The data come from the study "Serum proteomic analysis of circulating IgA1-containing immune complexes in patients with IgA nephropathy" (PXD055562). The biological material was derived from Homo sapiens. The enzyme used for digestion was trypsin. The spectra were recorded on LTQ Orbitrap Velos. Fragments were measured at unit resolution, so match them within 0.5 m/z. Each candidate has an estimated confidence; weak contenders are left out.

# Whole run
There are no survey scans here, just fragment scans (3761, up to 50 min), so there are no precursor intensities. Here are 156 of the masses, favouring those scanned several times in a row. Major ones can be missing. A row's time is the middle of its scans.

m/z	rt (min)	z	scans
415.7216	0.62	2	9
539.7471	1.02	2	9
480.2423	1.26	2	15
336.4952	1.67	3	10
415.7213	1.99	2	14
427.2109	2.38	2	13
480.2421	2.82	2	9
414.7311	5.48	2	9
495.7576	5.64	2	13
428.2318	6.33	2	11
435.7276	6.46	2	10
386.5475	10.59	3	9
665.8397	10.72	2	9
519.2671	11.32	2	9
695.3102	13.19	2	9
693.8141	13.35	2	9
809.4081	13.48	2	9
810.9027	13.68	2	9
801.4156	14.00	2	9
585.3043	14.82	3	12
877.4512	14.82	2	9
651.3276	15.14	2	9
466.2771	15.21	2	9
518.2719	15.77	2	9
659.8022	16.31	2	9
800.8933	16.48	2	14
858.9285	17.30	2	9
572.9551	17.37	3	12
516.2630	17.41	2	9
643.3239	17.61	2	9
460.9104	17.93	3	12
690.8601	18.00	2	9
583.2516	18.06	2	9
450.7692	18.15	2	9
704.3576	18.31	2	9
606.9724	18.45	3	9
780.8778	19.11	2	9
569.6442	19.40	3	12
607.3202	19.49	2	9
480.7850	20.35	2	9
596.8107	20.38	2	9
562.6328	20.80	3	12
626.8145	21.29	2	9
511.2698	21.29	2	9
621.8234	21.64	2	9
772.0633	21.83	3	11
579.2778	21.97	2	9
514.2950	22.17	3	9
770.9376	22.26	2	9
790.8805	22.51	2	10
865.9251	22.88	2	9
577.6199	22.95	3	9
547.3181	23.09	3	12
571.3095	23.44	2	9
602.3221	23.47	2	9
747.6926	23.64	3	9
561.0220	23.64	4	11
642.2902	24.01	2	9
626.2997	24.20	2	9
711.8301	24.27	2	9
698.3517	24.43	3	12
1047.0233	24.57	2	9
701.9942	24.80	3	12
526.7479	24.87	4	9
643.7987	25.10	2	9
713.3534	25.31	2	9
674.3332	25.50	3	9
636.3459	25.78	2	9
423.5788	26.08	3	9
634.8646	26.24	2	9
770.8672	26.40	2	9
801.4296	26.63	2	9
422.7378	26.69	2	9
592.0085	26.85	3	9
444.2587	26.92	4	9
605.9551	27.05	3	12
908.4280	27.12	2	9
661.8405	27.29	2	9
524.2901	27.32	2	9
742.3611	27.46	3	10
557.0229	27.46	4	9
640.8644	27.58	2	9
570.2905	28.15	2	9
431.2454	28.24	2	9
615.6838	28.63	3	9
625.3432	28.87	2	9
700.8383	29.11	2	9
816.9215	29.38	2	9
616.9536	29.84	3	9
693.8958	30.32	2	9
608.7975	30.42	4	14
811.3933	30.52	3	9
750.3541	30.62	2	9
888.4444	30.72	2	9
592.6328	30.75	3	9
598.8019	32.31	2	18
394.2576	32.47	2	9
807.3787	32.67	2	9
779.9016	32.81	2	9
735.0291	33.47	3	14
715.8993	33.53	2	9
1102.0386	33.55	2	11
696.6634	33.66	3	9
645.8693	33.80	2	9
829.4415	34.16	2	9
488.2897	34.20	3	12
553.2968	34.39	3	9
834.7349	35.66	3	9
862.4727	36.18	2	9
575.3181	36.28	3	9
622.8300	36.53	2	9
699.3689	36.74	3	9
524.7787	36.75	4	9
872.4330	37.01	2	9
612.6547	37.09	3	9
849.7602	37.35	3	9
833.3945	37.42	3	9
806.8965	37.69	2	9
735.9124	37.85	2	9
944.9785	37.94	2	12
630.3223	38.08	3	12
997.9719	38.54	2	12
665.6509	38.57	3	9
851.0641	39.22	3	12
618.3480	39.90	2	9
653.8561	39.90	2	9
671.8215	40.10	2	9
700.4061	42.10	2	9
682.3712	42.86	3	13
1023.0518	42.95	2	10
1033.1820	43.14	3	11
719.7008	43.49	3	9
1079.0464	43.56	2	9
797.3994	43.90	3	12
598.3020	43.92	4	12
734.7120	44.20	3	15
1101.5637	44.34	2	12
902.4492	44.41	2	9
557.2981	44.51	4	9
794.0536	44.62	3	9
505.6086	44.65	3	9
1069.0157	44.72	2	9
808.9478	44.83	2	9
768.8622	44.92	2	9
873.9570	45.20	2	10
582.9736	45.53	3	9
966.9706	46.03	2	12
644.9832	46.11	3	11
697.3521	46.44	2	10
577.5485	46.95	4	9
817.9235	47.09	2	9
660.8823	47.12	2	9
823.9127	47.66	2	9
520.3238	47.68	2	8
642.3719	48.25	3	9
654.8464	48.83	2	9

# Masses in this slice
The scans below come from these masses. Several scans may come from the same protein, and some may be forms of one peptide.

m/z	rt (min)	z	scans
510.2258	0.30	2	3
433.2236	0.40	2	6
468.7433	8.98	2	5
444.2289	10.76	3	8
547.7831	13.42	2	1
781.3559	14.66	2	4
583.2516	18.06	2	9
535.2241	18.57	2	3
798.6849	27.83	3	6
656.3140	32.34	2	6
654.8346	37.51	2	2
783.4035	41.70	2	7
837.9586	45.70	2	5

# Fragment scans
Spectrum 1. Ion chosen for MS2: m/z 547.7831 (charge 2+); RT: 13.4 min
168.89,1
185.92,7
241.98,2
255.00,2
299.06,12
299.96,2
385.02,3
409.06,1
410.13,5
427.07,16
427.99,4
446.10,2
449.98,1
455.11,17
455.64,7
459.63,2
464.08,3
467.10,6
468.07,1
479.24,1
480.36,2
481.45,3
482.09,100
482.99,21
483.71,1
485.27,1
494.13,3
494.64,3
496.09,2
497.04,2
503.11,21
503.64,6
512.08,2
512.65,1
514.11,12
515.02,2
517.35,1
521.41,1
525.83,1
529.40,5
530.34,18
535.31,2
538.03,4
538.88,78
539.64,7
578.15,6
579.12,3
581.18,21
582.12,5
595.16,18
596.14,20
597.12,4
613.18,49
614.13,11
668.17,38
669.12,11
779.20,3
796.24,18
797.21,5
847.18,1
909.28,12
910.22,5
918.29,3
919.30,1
Peak labels:
185.92  b2
299.06  b3
385.02  y4
410.13  b4-NH3
427.07  b4
427.99  b4 iso1
455.11  y9++
464.08  y5-H2O
482.09  y5
482.99  y5 iso1
497.04  b5-NH3
503.11  b10++ or y10-H2O++
512.08  y10++
514.11  b5
515.02  b5 iso1
538.88  precursor-H2O++
581.18  y6
582.12  y6 iso1
595.16  b6-H2O
596.14  b6-NH3
597.12  b6-NH3 iso1
613.18  b6
614.13  b6 iso1
668.17  y7
669.12  y7 iso1
779.20  y8-NH3
796.24  y8
797.21  y8 iso1
909.28  y9
910.22  y9 iso1
918.29  b9
919.30  b9 iso1
Leading candidate: ANLQSVPHASA
Confidence: 99%
From: Apolipoprotein L1 (APOL1, O14791)

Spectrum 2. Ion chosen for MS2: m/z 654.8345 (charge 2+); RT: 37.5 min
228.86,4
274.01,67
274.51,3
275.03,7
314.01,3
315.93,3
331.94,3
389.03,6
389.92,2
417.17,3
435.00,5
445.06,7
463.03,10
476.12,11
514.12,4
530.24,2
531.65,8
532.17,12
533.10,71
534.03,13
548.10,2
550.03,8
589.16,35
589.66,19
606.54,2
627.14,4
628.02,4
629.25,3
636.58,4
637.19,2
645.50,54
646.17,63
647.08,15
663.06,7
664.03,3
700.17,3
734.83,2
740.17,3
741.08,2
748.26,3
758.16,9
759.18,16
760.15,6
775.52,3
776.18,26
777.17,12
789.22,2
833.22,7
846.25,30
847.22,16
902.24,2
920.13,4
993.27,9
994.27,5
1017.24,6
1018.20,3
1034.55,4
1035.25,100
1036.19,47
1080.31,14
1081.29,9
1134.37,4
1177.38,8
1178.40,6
Peak labels:
228.86  b2
274.01  y2
315.93  b3
389.03  y3
435.00  a4
445.06  b4-H2O
463.03  b4
476.12  y4
531.65  y10-H2O++
533.10  y5
534.03  y5 iso1
550.03  b5
589.16  y11++
645.50  precursor-H2O++
646.17  y6
647.08  y6 iso1
663.06  b6
664.03  b6 iso1
758.16  b7-H2O
759.18  y7
760.15  y7 iso1
776.18  b7
777.17  b7 iso1
833.22  b8
846.25  y8
847.22  y8 iso1
902.24  b9-H2O
920.13  b9
993.27  y9
994.27  y9 iso1
1017.24  b10-H2O
1018.20  b10-H2O iso1
1035.25  b10
1036.19  b10 iso1
1080.31  y10
1081.29  y10 iso1
1134.37  b11
1177.38  y11
1178.40  y11 iso1
Leading candidate: MPSFSILGSDVR
Confidence: 99%
From: Apolipoprotein B-100 (APOB, P04114)

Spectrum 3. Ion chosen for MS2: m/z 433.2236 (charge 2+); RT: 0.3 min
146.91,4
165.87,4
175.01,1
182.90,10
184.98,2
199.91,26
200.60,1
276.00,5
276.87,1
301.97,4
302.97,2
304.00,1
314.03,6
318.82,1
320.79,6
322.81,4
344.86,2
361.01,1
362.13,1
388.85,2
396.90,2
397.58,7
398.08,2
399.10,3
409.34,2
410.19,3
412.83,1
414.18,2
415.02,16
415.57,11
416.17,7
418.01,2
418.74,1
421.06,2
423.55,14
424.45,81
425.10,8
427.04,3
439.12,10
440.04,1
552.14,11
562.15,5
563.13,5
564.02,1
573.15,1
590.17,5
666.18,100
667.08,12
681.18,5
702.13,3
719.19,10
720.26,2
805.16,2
Peak labels:
146.91  y1
184.98  b2
276.00  y2
399.10  a4
410.19  b4-NH3
424.45  precursor-H2O++
427.04  b4
439.12  y3
440.04  y3 iso1
562.15  a5
590.17  b5
681.18  y5
702.13  b6-NH3
719.19  b6
720.26  b6 iso1
Leading candidate: LANQYEK
Confidence: 90%
From: Ankyrin repeat domain-containing protein SOWAHB (SOWAHB, A6NEL2)

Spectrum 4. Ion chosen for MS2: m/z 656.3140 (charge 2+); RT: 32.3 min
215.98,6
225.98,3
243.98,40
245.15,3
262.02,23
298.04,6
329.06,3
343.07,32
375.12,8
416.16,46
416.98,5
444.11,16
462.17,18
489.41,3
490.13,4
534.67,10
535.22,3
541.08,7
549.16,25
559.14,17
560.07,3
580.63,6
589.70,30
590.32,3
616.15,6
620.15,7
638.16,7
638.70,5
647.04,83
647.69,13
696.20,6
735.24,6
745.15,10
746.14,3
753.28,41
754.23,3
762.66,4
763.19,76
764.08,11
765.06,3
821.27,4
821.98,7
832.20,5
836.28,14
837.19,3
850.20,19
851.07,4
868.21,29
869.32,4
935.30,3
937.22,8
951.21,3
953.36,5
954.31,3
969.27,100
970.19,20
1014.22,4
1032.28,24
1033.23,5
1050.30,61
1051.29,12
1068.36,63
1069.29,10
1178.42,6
Peak labels:
215.98  a2
225.98  b2-H2O
243.98  b2
262.02  y2
343.07  b3
375.12  y3
416.16  a4
444.11  b4
462.17  y4
534.67  y10++
541.08  b5-H2O
549.16  y5
559.14  b5
560.07  b5 iso1
589.70  b11++
616.15  b6
647.04  precursor-H2O++
696.20  y6
745.15  b7-H2O
746.14  b7-H2O iso1
753.28  y7
754.23  y7 iso1
763.19  b7
764.08  b7 iso1
832.20  b8-H2O
850.20  b8
851.07  b8 iso1
868.21  y8
869.32  y8 iso1
937.22  b9
969.27  y9
970.19  y9 iso1
1032.28  b10-H2O
1033.23  b10-H2O iso1
1050.30  b10
1051.29  b10 iso1
1068.36  y10
1069.29  y10 iso1
1178.42  b11
Leading candidate: GWVTDGFSSLKD
Confidence: 99%
From: Apolipoprotein C-III (APOC3, P02656)

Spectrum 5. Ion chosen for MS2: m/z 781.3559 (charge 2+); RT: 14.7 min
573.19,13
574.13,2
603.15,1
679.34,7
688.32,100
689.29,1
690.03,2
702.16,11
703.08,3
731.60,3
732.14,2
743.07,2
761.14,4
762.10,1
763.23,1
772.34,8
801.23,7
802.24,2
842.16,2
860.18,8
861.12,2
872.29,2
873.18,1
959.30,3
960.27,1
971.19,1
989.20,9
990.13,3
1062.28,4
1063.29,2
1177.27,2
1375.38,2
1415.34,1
Peak labels:
573.19  y5
574.13  y5 iso1
679.34  y13-H2O++
688.32  y13++
702.16  y6
703.08  y6 iso1
731.60  y14++
761.14  b8
762.10  b8 iso1
772.34  precursor-H2O++
801.23  y7
802.24  y7 iso1
842.16  b9-H2O
860.18  b9
861.12  b9 iso1
872.29  y8
873.18  y8 iso1
959.30  y9
960.27  y9 iso1
989.20  b10
990.13  b10 iso1
1062.28  y10
1063.29  y10 iso1
Leading candidate: VSPTDCSAVEPEAEK
Confidence: 99%
From: Histidine-rich glycoprotein (HRG, P04196)

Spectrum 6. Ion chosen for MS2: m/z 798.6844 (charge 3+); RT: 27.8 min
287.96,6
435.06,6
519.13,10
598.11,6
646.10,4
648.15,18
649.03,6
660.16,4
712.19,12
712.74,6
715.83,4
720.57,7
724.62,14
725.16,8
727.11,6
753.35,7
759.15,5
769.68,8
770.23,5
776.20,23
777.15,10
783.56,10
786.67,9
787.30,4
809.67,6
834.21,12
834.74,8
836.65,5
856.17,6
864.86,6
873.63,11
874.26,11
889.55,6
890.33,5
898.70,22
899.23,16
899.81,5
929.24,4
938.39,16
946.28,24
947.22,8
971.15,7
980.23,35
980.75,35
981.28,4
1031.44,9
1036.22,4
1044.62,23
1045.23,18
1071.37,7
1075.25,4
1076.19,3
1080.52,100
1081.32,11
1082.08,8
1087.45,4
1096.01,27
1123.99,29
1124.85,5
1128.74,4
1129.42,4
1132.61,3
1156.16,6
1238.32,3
Peak labels:
287.96  b3-H2O
435.06  b4
519.13  y4
598.11  b5
648.15  y5
649.03  y5 iso1
660.16  b11++
712.19  y12++
724.62  b12++
727.11  b6
753.35  b13++
769.68  y13++
776.20  y6
777.15  y6 iso1
809.67  b14++
834.21  y14++
856.17  b7
873.63  b15++
898.70  y15++
938.39  b16++
946.28  y8
947.22  y8 iso1
971.15  b8
980.75  y16++
1031.44  b17++
1044.62  y17++
1075.25  y9
1080.52  y18++
1096.01  b18++
1123.99  y19++
1156.16  b10
1238.32  y10
Leading candidate: FSAEYEEDGKYEGLQEWEGK
Confidence: 99%
From: Apolipoprotein B-100 (APOB, P04114)

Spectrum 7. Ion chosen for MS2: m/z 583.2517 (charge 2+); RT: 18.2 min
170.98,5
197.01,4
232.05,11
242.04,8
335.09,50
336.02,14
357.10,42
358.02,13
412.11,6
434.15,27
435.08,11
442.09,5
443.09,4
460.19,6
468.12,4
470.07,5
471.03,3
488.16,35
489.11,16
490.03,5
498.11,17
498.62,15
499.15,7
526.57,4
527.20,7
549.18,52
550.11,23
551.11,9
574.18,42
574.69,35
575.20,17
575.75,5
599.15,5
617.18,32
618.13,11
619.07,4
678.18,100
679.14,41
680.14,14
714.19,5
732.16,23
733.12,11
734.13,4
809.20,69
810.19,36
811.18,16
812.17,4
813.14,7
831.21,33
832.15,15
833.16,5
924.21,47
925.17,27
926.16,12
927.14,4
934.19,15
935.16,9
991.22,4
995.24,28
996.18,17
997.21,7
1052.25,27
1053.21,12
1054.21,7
Peak labels:
170.98  b2
232.05  y2
242.04  b3
335.09  y3
357.10  b4
358.02  b4 iso1
434.15  y4
435.08  y4 iso1
460.19  a5
470.07  b5-H2O
488.16  b5
498.11  y9++
526.57  y10++
549.18  y5
550.11  y5 iso1
574.18  precursor-H2O++
599.15  b6-H2O
617.18  b6
618.13  b6 iso1
678.18  y6
679.14  y6 iso1
714.19  b7-H2O
732.16  b7
733.12  b7 iso1
809.20  y7
810.19  y7 iso1
813.14  b8-H2O
831.21  b8
832.15  b8 iso1
924.21  y8
925.17  y8 iso1
934.19  b9
935.16  b9 iso1
991.22  b10
995.24  y9
996.18  y9 iso1
1052.25  y10
1053.21  y10 iso1
Leading candidate: LGADMEDVCGR
Confidence: 99%
From: Apolipoprotein E (APOE, P02649)

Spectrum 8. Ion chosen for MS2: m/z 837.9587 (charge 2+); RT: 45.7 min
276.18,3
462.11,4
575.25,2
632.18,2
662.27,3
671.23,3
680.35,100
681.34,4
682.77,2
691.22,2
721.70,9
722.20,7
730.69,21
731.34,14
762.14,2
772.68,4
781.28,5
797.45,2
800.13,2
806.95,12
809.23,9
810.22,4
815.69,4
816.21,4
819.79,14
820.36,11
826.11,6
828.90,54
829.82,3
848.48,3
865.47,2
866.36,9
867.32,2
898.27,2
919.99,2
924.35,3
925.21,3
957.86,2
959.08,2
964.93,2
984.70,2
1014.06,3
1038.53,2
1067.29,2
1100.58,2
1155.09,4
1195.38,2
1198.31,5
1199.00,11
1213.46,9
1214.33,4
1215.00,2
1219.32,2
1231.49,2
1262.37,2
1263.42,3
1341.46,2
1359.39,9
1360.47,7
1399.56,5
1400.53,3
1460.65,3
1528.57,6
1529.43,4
Peak labels:
462.11  y3
662.27  y5
671.23  y11-H2O++
680.35  y11++
721.70  y12-H2O++
730.69  y12++
781.28  y13++
809.23  y6
810.22  y6 iso1
828.90  precursor-H2O++
866.36  b8
867.32  b8 iso1
924.35  y7
1213.46  b11
1214.33  b11 iso1
1262.37  y10
1359.39  y11
1360.47  y11 iso1
1399.56  b12
1400.53  b12 iso1
1460.65  y12
1528.57  b13
1529.43  b13 iso1
Leading candidate: ITTPPLKDFSLWEK
Confidence: 99%
From: Apolipoprotein B-100 (APOB, P04114)

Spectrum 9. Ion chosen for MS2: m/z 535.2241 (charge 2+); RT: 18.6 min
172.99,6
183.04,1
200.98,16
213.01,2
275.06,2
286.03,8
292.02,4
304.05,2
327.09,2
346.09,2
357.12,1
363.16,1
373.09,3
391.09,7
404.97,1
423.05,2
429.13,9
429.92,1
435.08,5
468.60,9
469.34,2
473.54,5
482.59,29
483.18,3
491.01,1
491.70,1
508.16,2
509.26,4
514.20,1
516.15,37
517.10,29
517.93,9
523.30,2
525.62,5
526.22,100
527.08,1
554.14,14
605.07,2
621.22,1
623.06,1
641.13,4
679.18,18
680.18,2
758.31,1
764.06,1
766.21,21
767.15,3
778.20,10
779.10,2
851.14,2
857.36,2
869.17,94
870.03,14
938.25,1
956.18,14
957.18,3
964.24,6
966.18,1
Peak labels:
172.99  a2
200.98  b2
286.03  b3-H2O
292.02  y2
304.05  b3
373.09  b4-H2O
391.09  b4
429.13  y3
435.08  y7++
482.59  b8++
516.15  y4
526.22  precursor-H2O++
554.14  b5
641.13  b6
679.18  y5
680.18  y5 iso1
766.21  y6
767.15  y6 iso1
778.20  b7
779.10  b7 iso1
869.17  y7
870.03  y7 iso1
956.18  y8
957.18  y8 iso1
964.24  b8
Leading candidate: LSCSYSHWS
Confidence: 99%
From: C4b-binding protein alpha chain (C4BPA, P04003)

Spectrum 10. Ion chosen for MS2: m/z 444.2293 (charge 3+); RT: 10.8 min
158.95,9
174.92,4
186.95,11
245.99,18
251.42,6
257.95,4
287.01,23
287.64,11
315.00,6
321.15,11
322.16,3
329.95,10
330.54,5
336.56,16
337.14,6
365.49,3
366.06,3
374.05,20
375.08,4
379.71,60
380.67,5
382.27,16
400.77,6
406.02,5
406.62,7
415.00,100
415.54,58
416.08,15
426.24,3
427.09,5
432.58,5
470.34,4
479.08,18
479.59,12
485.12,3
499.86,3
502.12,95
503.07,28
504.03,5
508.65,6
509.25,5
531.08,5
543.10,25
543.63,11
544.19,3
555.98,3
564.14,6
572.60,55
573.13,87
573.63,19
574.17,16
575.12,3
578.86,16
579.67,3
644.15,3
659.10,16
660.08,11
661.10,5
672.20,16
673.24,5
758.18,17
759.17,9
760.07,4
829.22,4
Peak labels:
158.95  y3++
245.99  y2
287.64  y6++
330.54  b6++
336.56  y7++
374.05  y4
375.08  y4 iso1
415.00  b8++
479.08  b9++
485.12  y5-H2O
503.07  y5
504.03  y5 iso1
543.63  b11++
Leading candidate: [Acetyl]-MQSATVPAEGAVK
Confidence: 55%
Close rivals: none of these, probability 45%
From: LIM/homeobox protein Lhx4 (LHX4, Q969G2), if the peptide is right

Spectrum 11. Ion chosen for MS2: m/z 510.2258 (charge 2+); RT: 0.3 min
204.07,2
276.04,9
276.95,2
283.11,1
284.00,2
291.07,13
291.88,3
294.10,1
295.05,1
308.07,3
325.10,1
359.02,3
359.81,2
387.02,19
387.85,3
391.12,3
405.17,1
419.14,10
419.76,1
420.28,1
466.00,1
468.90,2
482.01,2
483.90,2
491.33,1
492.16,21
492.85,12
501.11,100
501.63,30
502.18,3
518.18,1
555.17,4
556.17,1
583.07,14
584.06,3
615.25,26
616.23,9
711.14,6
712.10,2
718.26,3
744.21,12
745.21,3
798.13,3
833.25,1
Peak labels:
204.07  y2
291.07  y3
308.07  y6++
387.02  b4-H2O
387.85  b4-H2O iso1
419.14  y4
501.11  precursor-H2O++
583.07  b6-H2O
584.06  b6-H2O iso1
615.25  y6
616.23  y6 iso1
711.14  b7-H2O
718.26  y7
798.13  b8-H2O
Leading candidate: EGDCPVQSGK
Confidence: 99%
From: Kininogen-1 (KNG1, P01042)

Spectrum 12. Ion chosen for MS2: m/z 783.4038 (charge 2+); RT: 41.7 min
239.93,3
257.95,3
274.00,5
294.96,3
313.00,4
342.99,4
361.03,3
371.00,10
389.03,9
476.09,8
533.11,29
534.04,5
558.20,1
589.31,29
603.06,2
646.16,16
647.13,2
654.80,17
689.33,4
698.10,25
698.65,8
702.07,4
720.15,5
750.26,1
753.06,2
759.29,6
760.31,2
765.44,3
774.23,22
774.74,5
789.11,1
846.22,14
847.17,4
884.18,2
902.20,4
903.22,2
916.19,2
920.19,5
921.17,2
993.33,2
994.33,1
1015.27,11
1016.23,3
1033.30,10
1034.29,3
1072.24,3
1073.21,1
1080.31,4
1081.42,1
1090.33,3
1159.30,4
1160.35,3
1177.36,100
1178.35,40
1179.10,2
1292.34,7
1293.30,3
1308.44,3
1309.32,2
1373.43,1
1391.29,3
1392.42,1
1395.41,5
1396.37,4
Relative to scan 2, this peptide measures about 257.14 Da heavier. Recurring here: that scan's y5, y6, y7, y8, y9, y10, y11 and y11++. Shifted by that mass: that scan's b4 to 720.15 (b7 here), b6 to 920.19 (b9 here), b7 to 1033.30 (b10 here), b8 to 1090.33 (b11 here), b10 to 1292.34 (b13 here).
Peak labels:
239.93  b3-H2O
257.95  b3
274.00  y2
361.03  a4
371.00  b4-H2O or y3-H2O
389.03  b4 or y3
476.09  y4
533.11  y5
534.04  y5 iso1
589.31  y11++
646.16  y6
647.13  y6 iso1
654.80  y12++
698.10  y13++
702.07  b7-H2O
720.15  b7
759.29  y7
760.31  y7 iso1
774.23  precursor-H2O++
846.22  y8
847.17  y8 iso1
902.20  b9-H2O
903.22  b9-H2O iso1
920.19  b9
921.17  b9 iso1
993.33  y9
994.33  y9 iso1
1015.27  b10-H2O
1016.23  b10-H2O iso1
1033.30  b10
1034.29  b10 iso1
1080.31  y10
1081.42  y10 iso1
1090.33  b11
1177.36  y11
1178.35  y11 iso1
1292.34  b13
1293.30  b13 iso1
1308.44  y12
1309.32  y12 iso1
1395.41  y13
1396.37  y13 iso1
Leading candidate: AVSMPSFSILGSDVR
Confidence: 99%
From: Apolipoprotein B-100 (APOB, P04114)

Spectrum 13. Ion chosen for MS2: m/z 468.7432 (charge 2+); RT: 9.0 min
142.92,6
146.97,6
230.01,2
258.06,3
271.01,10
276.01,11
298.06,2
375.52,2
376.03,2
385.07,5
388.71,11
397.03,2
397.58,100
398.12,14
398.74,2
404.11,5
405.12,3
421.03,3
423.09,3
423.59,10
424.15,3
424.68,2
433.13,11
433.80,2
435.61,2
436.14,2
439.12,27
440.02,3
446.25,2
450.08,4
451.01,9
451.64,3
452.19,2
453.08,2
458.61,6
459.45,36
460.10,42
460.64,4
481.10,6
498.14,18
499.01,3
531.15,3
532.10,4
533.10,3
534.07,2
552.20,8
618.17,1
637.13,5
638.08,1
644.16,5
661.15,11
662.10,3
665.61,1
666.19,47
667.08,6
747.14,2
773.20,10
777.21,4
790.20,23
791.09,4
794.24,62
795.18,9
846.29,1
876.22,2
Peak labels:
146.97  y1
276.01  b2 or y2
404.11  y3
459.45  precursor-H2O++
532.10  y4
533.10  b4
661.15  b5 or y5
773.20  b6-NH3
790.20  b6
791.09  b6 iso1
Leading candidate: M[Oxidation]KEKQEK
Confidence: 65%
Close rivals: none of these, probability 35%
From: Bromodomain adjacent to zinc finger domain protein 1A (BAZ1A, Q9NRL2), if the peptide is right

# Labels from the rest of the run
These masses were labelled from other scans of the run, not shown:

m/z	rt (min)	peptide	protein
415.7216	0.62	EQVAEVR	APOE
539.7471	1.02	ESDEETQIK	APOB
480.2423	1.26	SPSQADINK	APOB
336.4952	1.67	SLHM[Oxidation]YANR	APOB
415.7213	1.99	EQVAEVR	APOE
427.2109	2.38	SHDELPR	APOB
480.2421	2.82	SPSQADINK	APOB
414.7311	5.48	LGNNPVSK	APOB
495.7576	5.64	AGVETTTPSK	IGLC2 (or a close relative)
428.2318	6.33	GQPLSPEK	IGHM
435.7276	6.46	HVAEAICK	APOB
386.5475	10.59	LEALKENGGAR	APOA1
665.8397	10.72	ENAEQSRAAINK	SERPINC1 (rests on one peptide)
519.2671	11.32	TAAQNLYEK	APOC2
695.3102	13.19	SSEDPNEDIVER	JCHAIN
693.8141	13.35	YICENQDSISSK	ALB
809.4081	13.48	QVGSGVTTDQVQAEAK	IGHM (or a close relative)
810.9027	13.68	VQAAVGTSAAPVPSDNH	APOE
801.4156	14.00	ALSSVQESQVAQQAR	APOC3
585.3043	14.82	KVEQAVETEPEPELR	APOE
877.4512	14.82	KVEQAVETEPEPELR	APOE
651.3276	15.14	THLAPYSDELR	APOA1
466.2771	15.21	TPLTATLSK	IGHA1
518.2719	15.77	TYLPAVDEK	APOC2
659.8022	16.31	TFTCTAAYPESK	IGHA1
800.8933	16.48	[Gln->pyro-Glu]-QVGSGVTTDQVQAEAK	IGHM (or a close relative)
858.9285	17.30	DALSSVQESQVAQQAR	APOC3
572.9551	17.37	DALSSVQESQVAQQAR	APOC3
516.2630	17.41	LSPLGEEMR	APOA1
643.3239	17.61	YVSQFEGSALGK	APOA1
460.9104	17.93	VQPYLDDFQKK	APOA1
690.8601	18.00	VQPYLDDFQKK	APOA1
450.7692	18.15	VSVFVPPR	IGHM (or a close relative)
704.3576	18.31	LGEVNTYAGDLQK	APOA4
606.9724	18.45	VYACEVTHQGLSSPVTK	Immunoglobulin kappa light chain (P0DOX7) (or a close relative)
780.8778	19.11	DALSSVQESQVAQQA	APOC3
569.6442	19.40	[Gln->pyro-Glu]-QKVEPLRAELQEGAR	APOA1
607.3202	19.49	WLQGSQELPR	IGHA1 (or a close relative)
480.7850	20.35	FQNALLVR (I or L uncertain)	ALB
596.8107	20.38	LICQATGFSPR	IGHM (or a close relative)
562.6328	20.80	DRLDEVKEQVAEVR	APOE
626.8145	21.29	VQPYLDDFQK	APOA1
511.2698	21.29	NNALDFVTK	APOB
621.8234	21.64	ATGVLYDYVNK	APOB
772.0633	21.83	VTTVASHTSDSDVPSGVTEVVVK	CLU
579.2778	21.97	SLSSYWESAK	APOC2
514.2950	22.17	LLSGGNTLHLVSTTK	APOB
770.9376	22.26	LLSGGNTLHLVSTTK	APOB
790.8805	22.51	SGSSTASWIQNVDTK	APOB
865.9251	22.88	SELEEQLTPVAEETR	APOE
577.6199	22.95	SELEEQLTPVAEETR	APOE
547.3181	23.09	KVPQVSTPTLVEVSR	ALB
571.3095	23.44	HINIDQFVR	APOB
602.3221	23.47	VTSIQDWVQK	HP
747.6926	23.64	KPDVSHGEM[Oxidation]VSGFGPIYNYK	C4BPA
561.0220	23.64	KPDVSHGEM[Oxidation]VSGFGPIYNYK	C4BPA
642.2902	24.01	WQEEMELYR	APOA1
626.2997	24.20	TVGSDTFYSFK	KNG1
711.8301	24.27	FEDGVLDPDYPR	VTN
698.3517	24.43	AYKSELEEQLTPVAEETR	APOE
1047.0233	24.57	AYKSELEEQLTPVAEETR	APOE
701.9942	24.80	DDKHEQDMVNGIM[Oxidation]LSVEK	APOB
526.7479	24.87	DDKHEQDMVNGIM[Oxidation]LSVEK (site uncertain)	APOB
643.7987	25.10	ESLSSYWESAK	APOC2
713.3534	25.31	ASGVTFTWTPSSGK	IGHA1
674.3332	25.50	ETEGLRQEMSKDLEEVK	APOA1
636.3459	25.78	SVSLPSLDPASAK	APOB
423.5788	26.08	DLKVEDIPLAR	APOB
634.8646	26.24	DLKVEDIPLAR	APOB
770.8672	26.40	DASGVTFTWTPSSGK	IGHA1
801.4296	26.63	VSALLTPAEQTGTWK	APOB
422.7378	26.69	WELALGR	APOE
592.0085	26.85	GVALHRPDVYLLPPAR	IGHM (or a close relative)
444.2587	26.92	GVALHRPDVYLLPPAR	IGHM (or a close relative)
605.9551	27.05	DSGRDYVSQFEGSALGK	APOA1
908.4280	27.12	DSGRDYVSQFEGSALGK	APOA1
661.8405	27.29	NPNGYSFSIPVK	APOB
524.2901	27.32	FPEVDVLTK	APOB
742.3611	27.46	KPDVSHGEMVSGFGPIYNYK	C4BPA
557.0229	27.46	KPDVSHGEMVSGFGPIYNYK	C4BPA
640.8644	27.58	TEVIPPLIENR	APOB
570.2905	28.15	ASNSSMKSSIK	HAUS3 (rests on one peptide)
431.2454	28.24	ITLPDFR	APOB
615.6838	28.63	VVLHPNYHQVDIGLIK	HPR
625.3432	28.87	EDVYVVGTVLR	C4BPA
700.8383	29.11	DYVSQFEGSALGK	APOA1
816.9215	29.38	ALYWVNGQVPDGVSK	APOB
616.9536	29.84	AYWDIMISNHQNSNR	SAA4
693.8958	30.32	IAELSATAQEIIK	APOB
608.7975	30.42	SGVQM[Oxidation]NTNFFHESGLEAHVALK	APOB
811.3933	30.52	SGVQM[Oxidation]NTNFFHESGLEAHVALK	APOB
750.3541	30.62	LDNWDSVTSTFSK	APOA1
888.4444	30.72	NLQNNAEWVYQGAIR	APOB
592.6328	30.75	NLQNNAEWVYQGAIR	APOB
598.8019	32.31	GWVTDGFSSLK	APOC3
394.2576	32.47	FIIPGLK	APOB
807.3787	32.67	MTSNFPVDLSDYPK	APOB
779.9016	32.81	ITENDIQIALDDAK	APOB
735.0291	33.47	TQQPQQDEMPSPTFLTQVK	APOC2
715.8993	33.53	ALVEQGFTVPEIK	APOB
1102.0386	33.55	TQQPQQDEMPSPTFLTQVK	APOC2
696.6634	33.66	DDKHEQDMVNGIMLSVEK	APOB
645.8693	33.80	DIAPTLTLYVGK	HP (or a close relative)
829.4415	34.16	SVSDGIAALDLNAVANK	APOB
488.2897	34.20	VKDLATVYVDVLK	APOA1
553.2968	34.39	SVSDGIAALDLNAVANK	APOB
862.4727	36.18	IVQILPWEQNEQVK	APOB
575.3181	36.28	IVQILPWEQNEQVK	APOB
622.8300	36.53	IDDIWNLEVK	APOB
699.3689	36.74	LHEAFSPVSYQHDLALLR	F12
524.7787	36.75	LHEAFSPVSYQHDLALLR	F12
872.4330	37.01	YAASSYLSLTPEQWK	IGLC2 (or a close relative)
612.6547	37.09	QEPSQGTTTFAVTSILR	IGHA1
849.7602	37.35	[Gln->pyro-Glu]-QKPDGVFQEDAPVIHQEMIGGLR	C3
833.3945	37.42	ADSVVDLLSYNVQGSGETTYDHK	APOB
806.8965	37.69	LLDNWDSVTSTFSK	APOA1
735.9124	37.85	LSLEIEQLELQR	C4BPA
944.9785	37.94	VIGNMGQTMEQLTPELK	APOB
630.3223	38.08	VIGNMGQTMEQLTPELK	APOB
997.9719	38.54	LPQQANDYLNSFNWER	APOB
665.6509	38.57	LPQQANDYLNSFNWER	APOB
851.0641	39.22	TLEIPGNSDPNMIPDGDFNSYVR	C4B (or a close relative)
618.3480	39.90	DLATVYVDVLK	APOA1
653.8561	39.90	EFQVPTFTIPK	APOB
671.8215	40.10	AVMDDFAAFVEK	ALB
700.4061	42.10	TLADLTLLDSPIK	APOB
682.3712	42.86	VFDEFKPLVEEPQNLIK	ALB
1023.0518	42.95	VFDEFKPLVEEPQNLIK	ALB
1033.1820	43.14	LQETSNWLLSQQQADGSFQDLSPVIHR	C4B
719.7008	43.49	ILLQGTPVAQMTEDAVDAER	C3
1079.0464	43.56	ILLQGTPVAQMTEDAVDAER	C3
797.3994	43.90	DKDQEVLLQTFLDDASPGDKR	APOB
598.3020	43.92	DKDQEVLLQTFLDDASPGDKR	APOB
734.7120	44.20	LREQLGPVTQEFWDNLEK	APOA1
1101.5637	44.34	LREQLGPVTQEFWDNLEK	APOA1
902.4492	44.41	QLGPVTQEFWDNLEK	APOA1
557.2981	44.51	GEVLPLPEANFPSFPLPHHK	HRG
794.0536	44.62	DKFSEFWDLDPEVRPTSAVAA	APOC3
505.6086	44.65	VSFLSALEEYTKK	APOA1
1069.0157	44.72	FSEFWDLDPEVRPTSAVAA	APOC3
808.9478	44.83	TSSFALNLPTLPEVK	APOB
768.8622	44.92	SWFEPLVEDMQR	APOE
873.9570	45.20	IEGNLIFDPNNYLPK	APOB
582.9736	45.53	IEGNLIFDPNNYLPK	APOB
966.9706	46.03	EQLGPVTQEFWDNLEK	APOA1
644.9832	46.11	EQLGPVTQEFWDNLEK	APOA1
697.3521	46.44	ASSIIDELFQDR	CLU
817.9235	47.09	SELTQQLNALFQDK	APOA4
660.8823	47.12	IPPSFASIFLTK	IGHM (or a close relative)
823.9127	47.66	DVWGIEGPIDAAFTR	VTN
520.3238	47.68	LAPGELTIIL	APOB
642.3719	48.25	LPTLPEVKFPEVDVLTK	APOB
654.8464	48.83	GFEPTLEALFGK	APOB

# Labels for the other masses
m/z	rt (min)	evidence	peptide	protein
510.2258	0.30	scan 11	EGDCPVQSGK	KNG1
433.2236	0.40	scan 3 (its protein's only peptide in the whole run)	LANQYEK	SOWAHB (rests on one peptide)
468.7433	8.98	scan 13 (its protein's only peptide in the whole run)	M[Oxidation]KEKQEK (uncertain)	BAZ1A, if the peptide is right (rests on one peptide)
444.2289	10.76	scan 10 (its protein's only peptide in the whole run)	[Acetyl]-MQSATVPAEGAVK (uncertain)	LHX4, if the peptide is right (rests on one peptide)
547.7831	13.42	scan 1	ANLQSVPHASA	APOL1
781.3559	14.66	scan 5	VSPTDCSAVEPEAEK	HRG
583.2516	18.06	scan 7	LGADMEDVCGR	APOE
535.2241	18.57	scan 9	LSCSYSHWS	C4BPA
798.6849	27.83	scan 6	FSAEYEEDGKYEGLQEWEGK	APOB
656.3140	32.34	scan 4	GWVTDGFSSLKD	APOC3
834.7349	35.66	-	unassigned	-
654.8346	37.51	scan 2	MPSFSILGSDVR	APOB
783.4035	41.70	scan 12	AVSMPSFSILGSDVR	APOB
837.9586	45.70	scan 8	ITTPPLKDFSLWEK	APOB
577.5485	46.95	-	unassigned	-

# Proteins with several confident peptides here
- Scans 2, 6, 8 and 12: 4 peptides of Apolipoprotein B-100 (APOB, P04114). These scans cover residues 3142-3155, 3277-3291 and 3954-3973 of its 4563 residues.